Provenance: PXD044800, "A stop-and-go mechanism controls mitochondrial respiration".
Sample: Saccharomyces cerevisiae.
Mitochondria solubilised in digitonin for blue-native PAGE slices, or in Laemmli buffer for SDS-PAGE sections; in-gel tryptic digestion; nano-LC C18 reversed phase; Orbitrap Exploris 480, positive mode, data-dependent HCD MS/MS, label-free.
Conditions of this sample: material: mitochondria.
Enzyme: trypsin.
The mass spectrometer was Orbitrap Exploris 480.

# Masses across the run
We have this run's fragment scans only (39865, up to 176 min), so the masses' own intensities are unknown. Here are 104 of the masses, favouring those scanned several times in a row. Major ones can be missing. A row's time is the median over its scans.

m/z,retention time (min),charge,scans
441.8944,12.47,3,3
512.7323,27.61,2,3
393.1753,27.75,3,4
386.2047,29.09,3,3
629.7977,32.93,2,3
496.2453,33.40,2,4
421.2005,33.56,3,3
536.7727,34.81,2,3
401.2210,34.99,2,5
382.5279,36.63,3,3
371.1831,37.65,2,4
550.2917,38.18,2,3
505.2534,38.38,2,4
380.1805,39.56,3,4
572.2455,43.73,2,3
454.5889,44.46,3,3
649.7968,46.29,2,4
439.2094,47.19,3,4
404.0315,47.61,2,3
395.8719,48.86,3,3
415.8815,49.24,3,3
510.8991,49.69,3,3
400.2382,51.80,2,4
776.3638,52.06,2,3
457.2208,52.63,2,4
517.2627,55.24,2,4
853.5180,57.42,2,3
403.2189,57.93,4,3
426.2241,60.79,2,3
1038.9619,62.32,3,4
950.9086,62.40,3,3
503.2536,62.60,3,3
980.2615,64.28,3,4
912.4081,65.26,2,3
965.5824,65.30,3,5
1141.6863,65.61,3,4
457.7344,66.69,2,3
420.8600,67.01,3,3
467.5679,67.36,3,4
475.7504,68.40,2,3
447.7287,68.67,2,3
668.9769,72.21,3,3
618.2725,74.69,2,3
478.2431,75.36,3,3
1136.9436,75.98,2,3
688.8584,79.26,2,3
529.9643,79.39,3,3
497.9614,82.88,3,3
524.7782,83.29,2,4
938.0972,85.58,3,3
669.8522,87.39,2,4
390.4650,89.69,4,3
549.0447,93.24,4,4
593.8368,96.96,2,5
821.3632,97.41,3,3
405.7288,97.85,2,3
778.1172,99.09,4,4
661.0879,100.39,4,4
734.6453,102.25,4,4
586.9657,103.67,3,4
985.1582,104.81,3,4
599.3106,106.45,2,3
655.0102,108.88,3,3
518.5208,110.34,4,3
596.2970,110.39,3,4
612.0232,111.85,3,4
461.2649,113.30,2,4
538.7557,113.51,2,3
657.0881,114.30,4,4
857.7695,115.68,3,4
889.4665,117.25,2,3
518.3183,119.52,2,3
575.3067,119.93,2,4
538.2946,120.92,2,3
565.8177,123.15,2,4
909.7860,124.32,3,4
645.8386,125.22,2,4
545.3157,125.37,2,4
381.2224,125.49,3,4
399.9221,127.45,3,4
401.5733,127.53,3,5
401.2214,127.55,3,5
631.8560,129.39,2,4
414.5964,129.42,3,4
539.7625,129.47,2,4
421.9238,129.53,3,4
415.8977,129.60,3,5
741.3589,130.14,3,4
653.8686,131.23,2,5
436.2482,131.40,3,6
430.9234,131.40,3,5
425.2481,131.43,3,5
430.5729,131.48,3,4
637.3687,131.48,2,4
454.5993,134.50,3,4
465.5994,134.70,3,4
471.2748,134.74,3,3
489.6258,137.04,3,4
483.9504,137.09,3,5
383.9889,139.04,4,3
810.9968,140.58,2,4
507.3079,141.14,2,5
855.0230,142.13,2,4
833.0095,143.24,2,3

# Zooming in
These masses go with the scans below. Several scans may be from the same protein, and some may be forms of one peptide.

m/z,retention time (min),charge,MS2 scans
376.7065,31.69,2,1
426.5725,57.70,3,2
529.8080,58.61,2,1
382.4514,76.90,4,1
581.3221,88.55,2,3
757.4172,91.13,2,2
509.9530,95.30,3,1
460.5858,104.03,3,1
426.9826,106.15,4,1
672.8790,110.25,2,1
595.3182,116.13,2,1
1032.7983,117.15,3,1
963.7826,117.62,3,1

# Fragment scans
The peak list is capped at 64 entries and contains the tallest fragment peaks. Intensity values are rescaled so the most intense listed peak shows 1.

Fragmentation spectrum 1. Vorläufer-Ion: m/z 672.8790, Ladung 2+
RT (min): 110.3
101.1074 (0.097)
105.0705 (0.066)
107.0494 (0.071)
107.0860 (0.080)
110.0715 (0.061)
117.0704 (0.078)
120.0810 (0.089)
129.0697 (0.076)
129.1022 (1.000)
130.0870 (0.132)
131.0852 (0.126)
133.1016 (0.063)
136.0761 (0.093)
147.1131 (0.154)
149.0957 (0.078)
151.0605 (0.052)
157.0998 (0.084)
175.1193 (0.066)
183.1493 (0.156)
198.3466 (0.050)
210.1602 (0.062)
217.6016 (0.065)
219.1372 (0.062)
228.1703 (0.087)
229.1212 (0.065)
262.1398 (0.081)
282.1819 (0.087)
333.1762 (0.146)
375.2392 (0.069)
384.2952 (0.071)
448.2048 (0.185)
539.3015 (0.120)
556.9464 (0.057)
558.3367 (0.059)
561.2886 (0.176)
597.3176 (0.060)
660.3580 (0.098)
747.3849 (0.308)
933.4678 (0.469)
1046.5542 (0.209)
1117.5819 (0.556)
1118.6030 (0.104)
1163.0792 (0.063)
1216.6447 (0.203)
Leading candidate: KVALWSVLDADK
Match probability: 0.99
Source protein: D-lactate dehydrogenase [cytochrome] 1, mitochondrial (DLD1, P32891)
Marked peaks: 147.1131: y1, 262.1398: y2, 333.1762: y3, 448.2048: y4, 561.2886: y5, 660.3580: y6, 747.3849: y7, 933.4678: y8, 1046.5542: y9, 1117.5819: y10, 1216.6447: y11, 228.1703: b2, 129.1022: y1-18, 130.0870: y1-17, 210.1602: b2-18, 282.1819: b3-17, 101.1074: a1

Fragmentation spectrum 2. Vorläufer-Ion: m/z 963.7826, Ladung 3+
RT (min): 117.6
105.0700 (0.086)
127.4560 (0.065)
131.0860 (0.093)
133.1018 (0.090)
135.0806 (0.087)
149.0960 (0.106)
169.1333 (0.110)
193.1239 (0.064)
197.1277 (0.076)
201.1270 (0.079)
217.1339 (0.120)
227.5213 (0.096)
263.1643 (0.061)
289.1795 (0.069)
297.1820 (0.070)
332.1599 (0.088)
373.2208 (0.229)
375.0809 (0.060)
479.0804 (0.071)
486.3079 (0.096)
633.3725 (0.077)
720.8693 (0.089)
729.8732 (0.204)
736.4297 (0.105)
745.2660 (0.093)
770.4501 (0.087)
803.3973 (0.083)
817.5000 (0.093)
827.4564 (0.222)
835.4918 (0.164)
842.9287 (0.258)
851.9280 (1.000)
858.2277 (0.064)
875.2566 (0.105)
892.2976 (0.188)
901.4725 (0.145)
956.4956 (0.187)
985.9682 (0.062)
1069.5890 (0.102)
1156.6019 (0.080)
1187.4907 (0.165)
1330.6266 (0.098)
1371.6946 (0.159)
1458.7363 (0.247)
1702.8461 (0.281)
Leading candidate: IC[+47.9847]HDNNM[+15.9949]PVVPFSGGTSLEGHFLPTR
Match probability: 0.80
Source protein: D-lactate dehydrogenase [cytochrome] 1, mitochondrial (DLD1, P32891), if the peptide is right
Marked peaks: 373.2208: y3, 486.3079: y4, 633.3725: y5, 827.4564: y7, 956.4956: y8, 1069.5890: y9, 1156.6019: y10, 1371.6946: y13, 1458.7363: y14, 729.8732: y14^2, 803.3973: y15^2, 1702.8461: y16, 851.9280: y16^2, 901.4725: y17^2, 745.2660: b6, 892.2976: b7, 1187.4907: b10, 720.8693: y14-18^2, 842.9287: y16-18^2, 875.2566: b7-17, 169.1333: int(PV-28), 197.1277: int(PV), 332.1599: int(PFS)

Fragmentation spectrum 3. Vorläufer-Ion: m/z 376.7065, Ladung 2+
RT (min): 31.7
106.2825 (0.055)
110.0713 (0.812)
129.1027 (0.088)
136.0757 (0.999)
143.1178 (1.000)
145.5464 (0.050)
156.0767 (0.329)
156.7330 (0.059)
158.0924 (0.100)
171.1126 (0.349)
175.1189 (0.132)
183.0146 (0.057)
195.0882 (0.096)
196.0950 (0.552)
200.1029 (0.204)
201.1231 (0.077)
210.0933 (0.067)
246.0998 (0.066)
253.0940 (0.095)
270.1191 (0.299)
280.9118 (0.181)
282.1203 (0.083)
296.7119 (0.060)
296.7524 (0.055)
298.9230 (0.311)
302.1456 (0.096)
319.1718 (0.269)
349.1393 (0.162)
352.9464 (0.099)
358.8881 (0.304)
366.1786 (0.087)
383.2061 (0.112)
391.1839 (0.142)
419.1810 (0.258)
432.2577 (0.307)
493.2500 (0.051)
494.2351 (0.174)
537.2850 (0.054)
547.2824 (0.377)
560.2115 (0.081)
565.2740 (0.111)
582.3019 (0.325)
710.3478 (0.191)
Leading candidate: AVAQLNH
Match probability: 0.95
Source protein: D-lactate dehydrogenase [cytochrome] 1, mitochondrial (DLD1, P32891)
Marked peaks: 156.0767: y1, 270.1191: y2, 383.2061: y3, 582.3019: y5, 171.1126: b2, 253.0940: y2-17, 366.1786: y3-17, 493.2500: y4-18, 494.2351: y4-17, 565.2740: y5-17, 143.1178: a2, 110.0713: immonium H

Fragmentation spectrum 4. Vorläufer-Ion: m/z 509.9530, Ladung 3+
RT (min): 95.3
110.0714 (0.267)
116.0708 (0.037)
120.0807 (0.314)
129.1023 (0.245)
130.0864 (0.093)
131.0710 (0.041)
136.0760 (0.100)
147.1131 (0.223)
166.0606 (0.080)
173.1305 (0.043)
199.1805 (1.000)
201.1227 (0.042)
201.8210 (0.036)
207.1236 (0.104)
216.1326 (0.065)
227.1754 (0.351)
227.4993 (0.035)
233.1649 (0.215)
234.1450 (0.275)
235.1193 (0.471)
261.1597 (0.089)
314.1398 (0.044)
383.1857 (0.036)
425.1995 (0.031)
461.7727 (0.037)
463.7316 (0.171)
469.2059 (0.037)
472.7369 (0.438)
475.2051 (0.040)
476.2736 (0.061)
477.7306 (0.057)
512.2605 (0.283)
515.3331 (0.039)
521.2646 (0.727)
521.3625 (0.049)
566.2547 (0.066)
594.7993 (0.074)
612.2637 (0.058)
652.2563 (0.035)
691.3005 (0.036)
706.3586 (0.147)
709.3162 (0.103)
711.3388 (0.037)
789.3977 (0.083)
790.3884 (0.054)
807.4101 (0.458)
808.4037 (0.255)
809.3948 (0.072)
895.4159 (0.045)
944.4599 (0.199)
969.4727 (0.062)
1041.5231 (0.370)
Leading candidate: IILFPHTTEE[+14.0157]VSK
Match probability: 0.85
Source protein: D-lactate dehydrogenase [cytochrome] 1, mitochondrial (DLD1, P32891)
Marked peaks: 147.1131: y1, 234.1450: y2, 476.2736: y4, 706.3586: y6, 807.4101: y7, 472.7369: y8^2, 1041.5231: y9, 521.2646: y9^2, 594.7993: y10^2, 227.1754: b2, 129.1023: y1-18, 130.0864: y1-17, 216.1326: y2-18, 789.3977: y7-18, 790.3884: y7-17, 463.7316: y8-18^2, 512.2605: y9-18^2, 199.1805: a2, 207.1236: int(PH-28), 233.1649: int(LF-28), 235.1193: int(PH), 261.1597: int(LF), 469.2059: int(HTTE), 475.2051: int(TTEE[+14.0157]), 566.2547: int(PHTTE), 709.3162: int(PHTTEE[+14.0157]), 110.0714: immonium H, 120.0807: immonium F

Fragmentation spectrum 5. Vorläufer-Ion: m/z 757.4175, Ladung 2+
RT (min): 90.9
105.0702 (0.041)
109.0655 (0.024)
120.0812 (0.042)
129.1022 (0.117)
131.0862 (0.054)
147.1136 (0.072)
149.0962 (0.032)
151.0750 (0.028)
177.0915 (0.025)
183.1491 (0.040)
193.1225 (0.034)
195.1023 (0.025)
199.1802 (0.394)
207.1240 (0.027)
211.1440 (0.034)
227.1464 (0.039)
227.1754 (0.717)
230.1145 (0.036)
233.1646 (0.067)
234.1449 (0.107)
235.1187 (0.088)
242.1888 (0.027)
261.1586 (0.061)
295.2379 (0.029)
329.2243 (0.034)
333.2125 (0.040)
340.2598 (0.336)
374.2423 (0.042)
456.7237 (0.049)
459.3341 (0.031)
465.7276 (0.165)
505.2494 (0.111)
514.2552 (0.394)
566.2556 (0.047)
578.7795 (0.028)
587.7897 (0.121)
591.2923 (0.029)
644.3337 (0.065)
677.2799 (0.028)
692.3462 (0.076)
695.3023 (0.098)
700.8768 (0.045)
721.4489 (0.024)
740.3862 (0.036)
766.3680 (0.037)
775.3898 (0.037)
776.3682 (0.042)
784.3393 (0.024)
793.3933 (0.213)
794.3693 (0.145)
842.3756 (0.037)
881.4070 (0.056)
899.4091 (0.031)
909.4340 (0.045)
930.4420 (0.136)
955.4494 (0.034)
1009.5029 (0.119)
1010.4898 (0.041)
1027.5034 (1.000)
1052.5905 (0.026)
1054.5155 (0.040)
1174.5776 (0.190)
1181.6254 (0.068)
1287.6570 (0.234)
Against scan 4, this peptide measures about 14.02 Da lighter. Recurring here: scan 4's b2, y1 and y2. Moved by the same mass, divided by the ion's charge: scan 4's y6 to 692.3462, y7 to 793.3933, y8^2 to 465.7276, y9 to 1027.5034, y9^2 to 514.2552.
Leading candidate: IILFPHTTEEVSK
Match probability: 0.99
Source protein: D-lactate dehydrogenase [cytochrome] 1, mitochondrial (DLD1, P32891)
Marked peaks: 147.1136: y1, 234.1449: y2, 333.2125: y3, 591.2923: y5, 692.3462: y6, 793.3933: y7, 930.4420: y8, 465.7276: y8^2, 1027.5034: y9, 514.2552: y9^2, 1174.5776: y10, 587.7897: y10^2, 1287.6570: y11, 644.3337: y11^2, 700.8768: y12^2, 227.1754: b2, 340.2598: b3, 721.4489: b6, 1052.5905: b9, 1181.6254: b10, 129.1022: y1-18, 775.3898: y7-18, 776.3682: y7-17, 456.7237: y8-18^2, 1009.5029: y9-18, 1010.4898: y9-17, 505.2494: y9-18^2, 578.7795: y10-18^2, 199.1802: a2, 207.1240: int(PH-28), 233.1646: int(LF-28), 235.1187: int(PH), 261.1586: int(LF), 374.2423: int(ILF), 566.2556: int(PHTTE), 695.3023: int(PHTTEE), 120.0812: immonium F

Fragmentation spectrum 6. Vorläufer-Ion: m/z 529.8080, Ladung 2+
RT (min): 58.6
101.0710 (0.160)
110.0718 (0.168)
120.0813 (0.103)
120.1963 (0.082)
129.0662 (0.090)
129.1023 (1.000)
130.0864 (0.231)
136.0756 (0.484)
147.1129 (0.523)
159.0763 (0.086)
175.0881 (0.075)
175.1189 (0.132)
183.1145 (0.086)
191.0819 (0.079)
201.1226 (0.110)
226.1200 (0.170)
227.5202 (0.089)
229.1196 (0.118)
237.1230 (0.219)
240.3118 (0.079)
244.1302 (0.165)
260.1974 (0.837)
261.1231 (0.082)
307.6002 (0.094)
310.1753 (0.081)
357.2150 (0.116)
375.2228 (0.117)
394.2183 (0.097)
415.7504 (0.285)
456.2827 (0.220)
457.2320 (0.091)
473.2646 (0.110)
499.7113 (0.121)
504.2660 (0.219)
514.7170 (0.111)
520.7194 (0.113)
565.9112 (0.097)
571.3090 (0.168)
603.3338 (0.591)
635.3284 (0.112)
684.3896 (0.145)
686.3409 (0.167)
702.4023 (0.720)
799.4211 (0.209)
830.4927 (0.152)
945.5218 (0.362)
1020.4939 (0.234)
Leading candidate: IDKVVEDLK
Match probability: 0.99
Source protein: D-lactate dehydrogenase [cytochrome] 1, mitochondrial (DLD1, P32891)
Marked peaks: 147.1129: y1, 260.1974: y2, 375.2228: y3, 504.2660: y4, 603.3338: y5, 702.4023: y6, 830.4927: y7, 415.7504: y7^2, 945.5218: y8, 473.2646: y8^2, 229.1196: b2, 357.2150: b3, 456.2827: b4, 684.3896: b6, 799.4211: b7, 129.1023: y1-18, 130.0864: y1-17, 201.1226: a2, 244.1302: int(DK), 457.2320: int(VEDL)

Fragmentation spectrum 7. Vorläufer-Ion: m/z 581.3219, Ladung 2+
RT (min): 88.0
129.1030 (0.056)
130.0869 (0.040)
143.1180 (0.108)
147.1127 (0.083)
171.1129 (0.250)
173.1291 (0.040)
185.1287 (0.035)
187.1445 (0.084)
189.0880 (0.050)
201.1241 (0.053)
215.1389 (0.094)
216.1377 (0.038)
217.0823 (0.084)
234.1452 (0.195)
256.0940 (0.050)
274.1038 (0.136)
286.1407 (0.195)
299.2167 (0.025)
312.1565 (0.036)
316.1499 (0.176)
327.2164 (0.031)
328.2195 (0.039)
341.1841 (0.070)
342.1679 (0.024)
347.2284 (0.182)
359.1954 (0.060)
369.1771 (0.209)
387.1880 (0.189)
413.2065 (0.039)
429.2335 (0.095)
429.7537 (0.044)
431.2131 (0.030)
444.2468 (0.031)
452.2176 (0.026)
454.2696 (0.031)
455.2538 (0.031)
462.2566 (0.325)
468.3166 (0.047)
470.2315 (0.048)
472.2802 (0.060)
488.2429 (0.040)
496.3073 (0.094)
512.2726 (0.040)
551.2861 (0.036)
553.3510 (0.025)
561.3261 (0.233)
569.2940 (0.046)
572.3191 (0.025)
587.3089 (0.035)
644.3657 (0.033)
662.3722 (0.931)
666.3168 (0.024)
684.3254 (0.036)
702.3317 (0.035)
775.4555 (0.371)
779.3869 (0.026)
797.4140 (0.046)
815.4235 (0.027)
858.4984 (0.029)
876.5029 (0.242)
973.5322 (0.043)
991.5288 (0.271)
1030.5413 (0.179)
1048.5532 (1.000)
Leading candidate: IGDTITVDLSK
Match probability: 0.99
Source protein: D-lactate dehydrogenase [cytochrome] 1, mitochondrial (DLD1, P32891)
Marked peaks: 147.1127: y1, 234.1452: y2, 347.2284: y3, 462.2566: y4, 561.3261: y5, 662.3722: y6, 775.4555: y7, 876.5029: y8, 991.5288: y9, 1048.5532: y10, 171.1129: b2, 286.1407: b3, 387.1880: b4, 815.4235: b8, 129.1030: y1-18, 130.0869: y1-17, 216.1377: y2-18, 444.2468: y4-18, 644.3657: y6-18, 858.4984: y8-18, 429.7537: y8-18^2, 1030.5413: y10-18, 369.1771: b4-18, 143.1180: a2, 359.1954: a4, 572.3191: precursor-18^2, 173.1291: int(TV-28), 187.1445: int(TI-28), 189.0880: int(DT-28), 201.1241: int(TV), 215.1389: int(TI), 217.0823: int(DT), 256.0940: int(GDT-18), 274.1038: int(GDT), 316.1499: int(TVD), 429.2335: int(ITVD), 431.2131: int(DTIT)

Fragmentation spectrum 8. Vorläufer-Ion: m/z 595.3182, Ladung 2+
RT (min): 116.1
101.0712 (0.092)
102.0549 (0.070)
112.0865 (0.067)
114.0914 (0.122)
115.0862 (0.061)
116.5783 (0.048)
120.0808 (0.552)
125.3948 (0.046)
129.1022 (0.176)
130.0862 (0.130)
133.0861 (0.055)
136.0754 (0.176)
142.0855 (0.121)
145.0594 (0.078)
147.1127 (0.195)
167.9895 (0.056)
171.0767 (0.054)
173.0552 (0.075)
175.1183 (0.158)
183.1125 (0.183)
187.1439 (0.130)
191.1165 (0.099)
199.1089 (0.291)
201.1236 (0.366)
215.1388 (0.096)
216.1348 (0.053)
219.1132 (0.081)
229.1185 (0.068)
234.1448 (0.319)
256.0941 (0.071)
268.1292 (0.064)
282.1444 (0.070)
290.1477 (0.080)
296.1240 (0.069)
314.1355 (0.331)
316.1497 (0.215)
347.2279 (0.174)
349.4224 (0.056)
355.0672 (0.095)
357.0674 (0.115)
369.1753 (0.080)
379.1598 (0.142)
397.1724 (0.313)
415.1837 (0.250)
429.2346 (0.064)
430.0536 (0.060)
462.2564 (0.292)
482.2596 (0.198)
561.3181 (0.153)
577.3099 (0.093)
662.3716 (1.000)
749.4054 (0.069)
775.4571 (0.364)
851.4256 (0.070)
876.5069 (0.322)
Relative to scan 7, this peptide measures about 27.99 Da heavier. Shared peaks include scan 7's y1, y2, y3, y4, y5, y6, y7 and y8. Moved by the same mass: that scan's b2 to 199.1089, b3 to 314.1355, b4 to 415.1837.
Leading candidate: [+27.9949]-IGDTITVDLSK
Match probability: 0.90
Source protein: D-lactate dehydrogenase [cytochrome] 1, mitochondrial (DLD1, P32891)
Marked peaks: 147.1127: y1, 234.1448: y2, 347.2279: y3, 462.2564: y4, 561.3181: y5, 662.3716: y6, 775.4571: y7, 876.5069: y8, 142.0855: b1, 199.1089: b2, 314.1355: b3, 415.1837: b4, 129.1022: y1-18, 130.0862: y1-17, 216.1348: y2-18, 296.1240: b3-18, 397.1724: b4-18, 114.0914: a1, 145.0594: int(GD-28), 173.0552: int(GD), 183.1125: int(TV-18), 187.1439: int(TI-28), 201.1236: int(TV), 215.1388: int(TI), 229.1185: int(DL), 316.1497: int(TVD), 429.2346: int(ITVD)

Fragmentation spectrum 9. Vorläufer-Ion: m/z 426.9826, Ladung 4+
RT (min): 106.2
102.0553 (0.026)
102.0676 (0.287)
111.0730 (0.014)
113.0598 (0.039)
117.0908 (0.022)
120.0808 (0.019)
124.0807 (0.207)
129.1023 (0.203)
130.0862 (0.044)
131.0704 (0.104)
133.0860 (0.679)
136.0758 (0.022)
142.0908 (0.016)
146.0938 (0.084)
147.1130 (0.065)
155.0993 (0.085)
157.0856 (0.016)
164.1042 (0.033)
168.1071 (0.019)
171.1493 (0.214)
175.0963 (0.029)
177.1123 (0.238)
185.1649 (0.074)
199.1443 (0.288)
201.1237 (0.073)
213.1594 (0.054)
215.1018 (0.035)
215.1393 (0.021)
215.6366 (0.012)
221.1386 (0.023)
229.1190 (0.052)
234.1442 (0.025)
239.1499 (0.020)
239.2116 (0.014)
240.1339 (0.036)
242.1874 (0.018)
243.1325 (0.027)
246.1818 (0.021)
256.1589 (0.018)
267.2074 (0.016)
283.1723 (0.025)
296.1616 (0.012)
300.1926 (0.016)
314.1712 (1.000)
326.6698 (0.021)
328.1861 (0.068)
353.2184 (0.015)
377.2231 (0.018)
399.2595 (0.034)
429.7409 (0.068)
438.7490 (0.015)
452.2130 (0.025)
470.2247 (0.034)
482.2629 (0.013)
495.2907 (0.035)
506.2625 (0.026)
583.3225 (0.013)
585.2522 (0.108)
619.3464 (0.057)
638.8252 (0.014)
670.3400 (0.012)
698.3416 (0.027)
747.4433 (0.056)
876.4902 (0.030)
Leading candidate: ETKEDLIEKLEMVK
Match probability: 0.90
Source protein: D-lactate dehydrogenase [cytochrome] 1, mitochondrial (DLD1, P32891)
Marked peaks: 147.1130: y1, 246.1818: y2, 377.2231: y3, 506.2625: y4, 619.3464: y5, 747.4433: y6, 876.4902: y7, 438.7490: y7^2, 495.2907: y8^2, 129.1023: y1-18, 130.0862: y1-17, 429.7409: y7-18^2, 470.2247: b4-18, 585.2522: b5-18, 698.3416: b6-18, 102.0553: a1

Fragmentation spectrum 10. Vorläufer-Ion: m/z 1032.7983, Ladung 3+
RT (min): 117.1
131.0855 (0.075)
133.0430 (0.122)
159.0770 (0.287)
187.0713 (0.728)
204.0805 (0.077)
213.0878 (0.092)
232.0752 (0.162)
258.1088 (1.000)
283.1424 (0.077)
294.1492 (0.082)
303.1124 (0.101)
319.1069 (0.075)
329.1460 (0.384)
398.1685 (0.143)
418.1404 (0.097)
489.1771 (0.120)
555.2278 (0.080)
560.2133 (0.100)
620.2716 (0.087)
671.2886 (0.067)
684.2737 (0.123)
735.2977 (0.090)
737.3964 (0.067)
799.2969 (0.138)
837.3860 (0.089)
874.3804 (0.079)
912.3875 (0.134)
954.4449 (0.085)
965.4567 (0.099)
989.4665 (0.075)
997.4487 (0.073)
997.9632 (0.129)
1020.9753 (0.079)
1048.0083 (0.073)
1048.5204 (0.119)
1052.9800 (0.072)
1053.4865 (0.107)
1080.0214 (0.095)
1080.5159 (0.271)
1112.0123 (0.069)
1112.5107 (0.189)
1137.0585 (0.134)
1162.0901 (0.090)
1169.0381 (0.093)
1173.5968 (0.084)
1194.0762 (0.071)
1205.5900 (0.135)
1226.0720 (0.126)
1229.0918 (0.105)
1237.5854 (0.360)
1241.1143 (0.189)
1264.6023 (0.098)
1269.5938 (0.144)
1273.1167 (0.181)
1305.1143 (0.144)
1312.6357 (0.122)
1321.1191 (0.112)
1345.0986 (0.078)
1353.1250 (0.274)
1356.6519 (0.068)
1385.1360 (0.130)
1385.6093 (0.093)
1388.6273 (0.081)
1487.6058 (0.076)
Leading candidate: DAAAC[+57.0215]ASNLTQSGIHLNAM[+15.9949]ELLDENM[+31.9898]MK
Match probability: 0.20
Lower-ranked matches: DAAAC[+57.0215]ASNLTQSGIHLNAM[+15.9949]ELLDENMM[+31.9898]K (prob. 0.15)
The site of the modification is ambiguous.
Source protein: D-lactate dehydrogenase [cytochrome] 1, mitochondrial (DLD1, P32891), if the peptide is right
Marked peaks under the best match: 555.2278: y4, 684.2737: y5, 799.2969: y6, 912.3875: y7, 997.4487: y17^2, 1112.0123: y19^2, 187.0713: b2, 258.1088: b3, 329.1460: b4, 489.1771: b5, 560.2133: b6, 874.3804: b9, 735.2977: y12-17^2, 965.4567: y17-64^2, 1052.9800: y18-17^2, 159.0770: a2, 303.1124: int(AAC[+57.0215]), 319.1069: int(C[+57.0215]AS), 133.0430: immonium C(cam), 1053.4865: y18-17^2 M+1

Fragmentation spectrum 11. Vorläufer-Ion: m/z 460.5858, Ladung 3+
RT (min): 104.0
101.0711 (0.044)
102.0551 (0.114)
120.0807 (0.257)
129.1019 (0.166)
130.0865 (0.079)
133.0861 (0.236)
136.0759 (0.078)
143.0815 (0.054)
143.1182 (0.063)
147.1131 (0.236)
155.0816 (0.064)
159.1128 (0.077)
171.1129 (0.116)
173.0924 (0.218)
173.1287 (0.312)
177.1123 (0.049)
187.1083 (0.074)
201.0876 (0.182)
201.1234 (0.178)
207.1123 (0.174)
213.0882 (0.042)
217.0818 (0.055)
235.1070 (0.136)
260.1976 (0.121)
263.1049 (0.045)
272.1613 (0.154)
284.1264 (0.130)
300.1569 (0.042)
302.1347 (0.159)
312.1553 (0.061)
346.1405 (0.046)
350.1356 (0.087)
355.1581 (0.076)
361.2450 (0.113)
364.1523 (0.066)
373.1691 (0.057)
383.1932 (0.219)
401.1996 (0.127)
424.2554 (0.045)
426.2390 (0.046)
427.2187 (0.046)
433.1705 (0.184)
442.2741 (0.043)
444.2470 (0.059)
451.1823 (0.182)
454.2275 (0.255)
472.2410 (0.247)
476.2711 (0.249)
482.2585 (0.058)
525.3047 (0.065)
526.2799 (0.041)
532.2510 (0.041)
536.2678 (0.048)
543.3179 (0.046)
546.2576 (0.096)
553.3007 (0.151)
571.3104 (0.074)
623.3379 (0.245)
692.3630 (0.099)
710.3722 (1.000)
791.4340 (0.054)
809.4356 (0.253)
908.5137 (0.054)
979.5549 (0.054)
Leading candidate: AETVAVVSFDTIK
Match probability: 0.99
Source protein: D-lactate dehydrogenase [cytochrome] 1, mitochondrial (DLD1, P32891)
Marked peaks: 147.1131: y1, 260.1976: y2, 361.2450: y3, 476.2711: y4, 623.3379: y5, 710.3722: y6, 809.4356: y7, 908.5137: y8, 979.5549: y9, 201.0876: b2, 302.1347: b3, 401.1996: b4, 472.2410: b5, 571.3104: b6, 129.1019: y1-18, 130.0865: y1-17, 692.3630: y6-18, 791.4340: y7-18, 284.1264: b3-18, 383.1932: b4-18, 454.2275: b5-18, 553.3007: b6-18, 173.0924: a2, 444.2470: a5, 543.3179: a6, 143.1182: int(VA-28), 159.1128: int(VS-28), 171.1129: int(VA), 173.1287: int(TV-28), 187.1083: int(VS), 201.1234: int(TV), 207.1123: int(SF-28), 217.0818: int(DT), 235.1070: int(SF), 263.1049: int(FD), 272.1613: int(TVA), 346.1405: int(FDT-18), 350.1356: int(SFD), 364.1523: int(FDT), 451.1823: int(SFDT), 102.0551: immonium E, 120.0807: immonium F

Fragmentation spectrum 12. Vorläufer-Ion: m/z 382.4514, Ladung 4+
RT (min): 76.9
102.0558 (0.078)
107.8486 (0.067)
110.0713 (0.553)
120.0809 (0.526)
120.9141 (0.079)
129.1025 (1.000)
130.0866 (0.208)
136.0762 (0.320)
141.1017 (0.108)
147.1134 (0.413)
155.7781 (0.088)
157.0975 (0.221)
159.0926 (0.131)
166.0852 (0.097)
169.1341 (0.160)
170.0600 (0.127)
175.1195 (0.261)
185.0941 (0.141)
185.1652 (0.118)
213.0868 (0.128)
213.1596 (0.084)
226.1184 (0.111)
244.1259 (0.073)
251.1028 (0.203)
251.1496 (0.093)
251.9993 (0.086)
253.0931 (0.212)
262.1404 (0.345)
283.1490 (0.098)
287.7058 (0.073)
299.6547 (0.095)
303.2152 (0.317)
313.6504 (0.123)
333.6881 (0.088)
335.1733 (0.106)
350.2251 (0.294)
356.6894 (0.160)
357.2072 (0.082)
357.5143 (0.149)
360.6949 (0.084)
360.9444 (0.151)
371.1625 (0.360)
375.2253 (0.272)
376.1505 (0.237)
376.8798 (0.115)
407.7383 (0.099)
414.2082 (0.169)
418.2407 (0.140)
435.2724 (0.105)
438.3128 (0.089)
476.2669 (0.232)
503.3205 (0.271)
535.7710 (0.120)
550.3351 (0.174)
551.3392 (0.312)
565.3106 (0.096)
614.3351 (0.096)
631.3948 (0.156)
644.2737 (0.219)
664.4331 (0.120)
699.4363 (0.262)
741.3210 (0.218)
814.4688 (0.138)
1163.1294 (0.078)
Leading candidate: SPDYLHDPVKIDK
Match probability: 0.99
Source protein: D-lactate dehydrogenase [cytochrome] 1, mitochondrial (DLD1, P32891)
Marked peaks: 147.1134: y1, 262.1404: y2, 375.2253: y3, 503.3205: y4, 699.4363: y6, 350.2251: y6^2, 814.4688: y7, 407.7383: y7^2, 476.2669: y8^2, 360.6949: y12^4, 185.0941: b2, 129.1025: y1-18, 130.0866: y1-17, 157.0975: a2, 376.1505: int(PDY), 741.3210: int(PDYLHD), 110.0713: immonium H, 136.0762: immonium Y

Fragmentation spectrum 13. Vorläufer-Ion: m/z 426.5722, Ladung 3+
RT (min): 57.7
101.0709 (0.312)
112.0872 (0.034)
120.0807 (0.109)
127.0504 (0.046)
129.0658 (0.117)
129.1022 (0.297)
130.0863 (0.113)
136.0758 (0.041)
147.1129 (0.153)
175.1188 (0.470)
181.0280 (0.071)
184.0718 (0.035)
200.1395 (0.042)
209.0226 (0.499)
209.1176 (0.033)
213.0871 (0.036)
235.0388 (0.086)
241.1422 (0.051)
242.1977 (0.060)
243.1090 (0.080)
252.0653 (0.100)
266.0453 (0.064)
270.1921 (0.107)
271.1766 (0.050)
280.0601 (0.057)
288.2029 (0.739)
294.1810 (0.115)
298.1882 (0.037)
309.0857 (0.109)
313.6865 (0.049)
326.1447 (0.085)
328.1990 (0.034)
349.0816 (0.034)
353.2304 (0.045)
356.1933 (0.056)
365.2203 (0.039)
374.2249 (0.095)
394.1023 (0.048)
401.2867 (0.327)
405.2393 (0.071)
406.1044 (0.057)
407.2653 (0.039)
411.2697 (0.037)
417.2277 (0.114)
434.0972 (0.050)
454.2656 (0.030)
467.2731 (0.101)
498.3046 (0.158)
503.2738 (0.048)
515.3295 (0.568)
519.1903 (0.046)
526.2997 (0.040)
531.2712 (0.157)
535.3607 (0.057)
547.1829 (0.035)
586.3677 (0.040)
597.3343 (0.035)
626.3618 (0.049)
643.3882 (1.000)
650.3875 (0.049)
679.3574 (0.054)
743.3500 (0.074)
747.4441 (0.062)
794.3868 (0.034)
Leading candidate: RIM[+15.9949]NPDKIFK
Match probability: 0.99
Source protein: D-lactate dehydrogenase [cytochrome] 1, mitochondrial (DLD1, P32891)
Marked peaks: 147.1129: y1, 294.1810: y2, 407.2653: y3, 535.3607: y4, 650.3875: y5, 747.4441: y6, 374.2249: y6^2, 270.1921: b2, 417.2277: b3, 209.1176: b3^2, 531.2712: b4, 743.3500: b6, 129.1022: y1-18, 130.0863: y1-17, 365.2203: y6-18^2, 353.2304: b3-64, 467.2731: b4-64, 679.3574: b6-64, 242.1977: a2, 503.2738: a4, 405.2393: precursor-64^3, 112.0872: immonium R-17, 120.0807: immonium F

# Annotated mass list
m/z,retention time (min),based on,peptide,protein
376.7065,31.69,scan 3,AVAQLNH,DLD1
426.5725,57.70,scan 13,RIM[+15.9949]NPDKIFK,DLD1
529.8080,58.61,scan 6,IDKVVEDLK,DLD1
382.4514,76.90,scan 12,SPDYLHDPVKIDK,DLD1
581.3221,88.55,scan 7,IGDTITVDLSK,DLD1
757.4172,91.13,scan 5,IILFPHTTEEVSK,DLD1
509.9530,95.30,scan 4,IILFPHTTEE[+14.0157]VSK,DLD1
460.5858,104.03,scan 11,AETVAVVSFDTIK,DLD1
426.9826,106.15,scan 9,ETKEDLIEKLEMVK,DLD1
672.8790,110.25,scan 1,KVALWSVLDADK,DLD1
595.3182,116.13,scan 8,[+27.9949]-IGDTITVDLSK,DLD1
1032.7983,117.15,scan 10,DAAAC[+57.0215]ASNLTQSGIHLNAM[+15.9949]ELLDENM[+31.9898]MK (only a guess),"DLD1, if the peptide is right"
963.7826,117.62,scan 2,IC[+47.9847]HDNNM[+15.9949]PVVPFSGGTSLEGHFLPTR (uncertain),"DLD1, if the peptide is right"

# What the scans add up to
- Scans 1, 3, 4, 5, 6, 7, 8, 9, 11, 12 and 13: 9 peptides of D-lactate dehydrogenase [cytochrome] 1, mitochondrial (DLD1, P32891). These scans cover residues 68-81, 97-115, 153-165, 195-205, 330-342, 410-416, 437-448 and 567-576 of its 587 residues. Scans 2 and 10 may belong here too.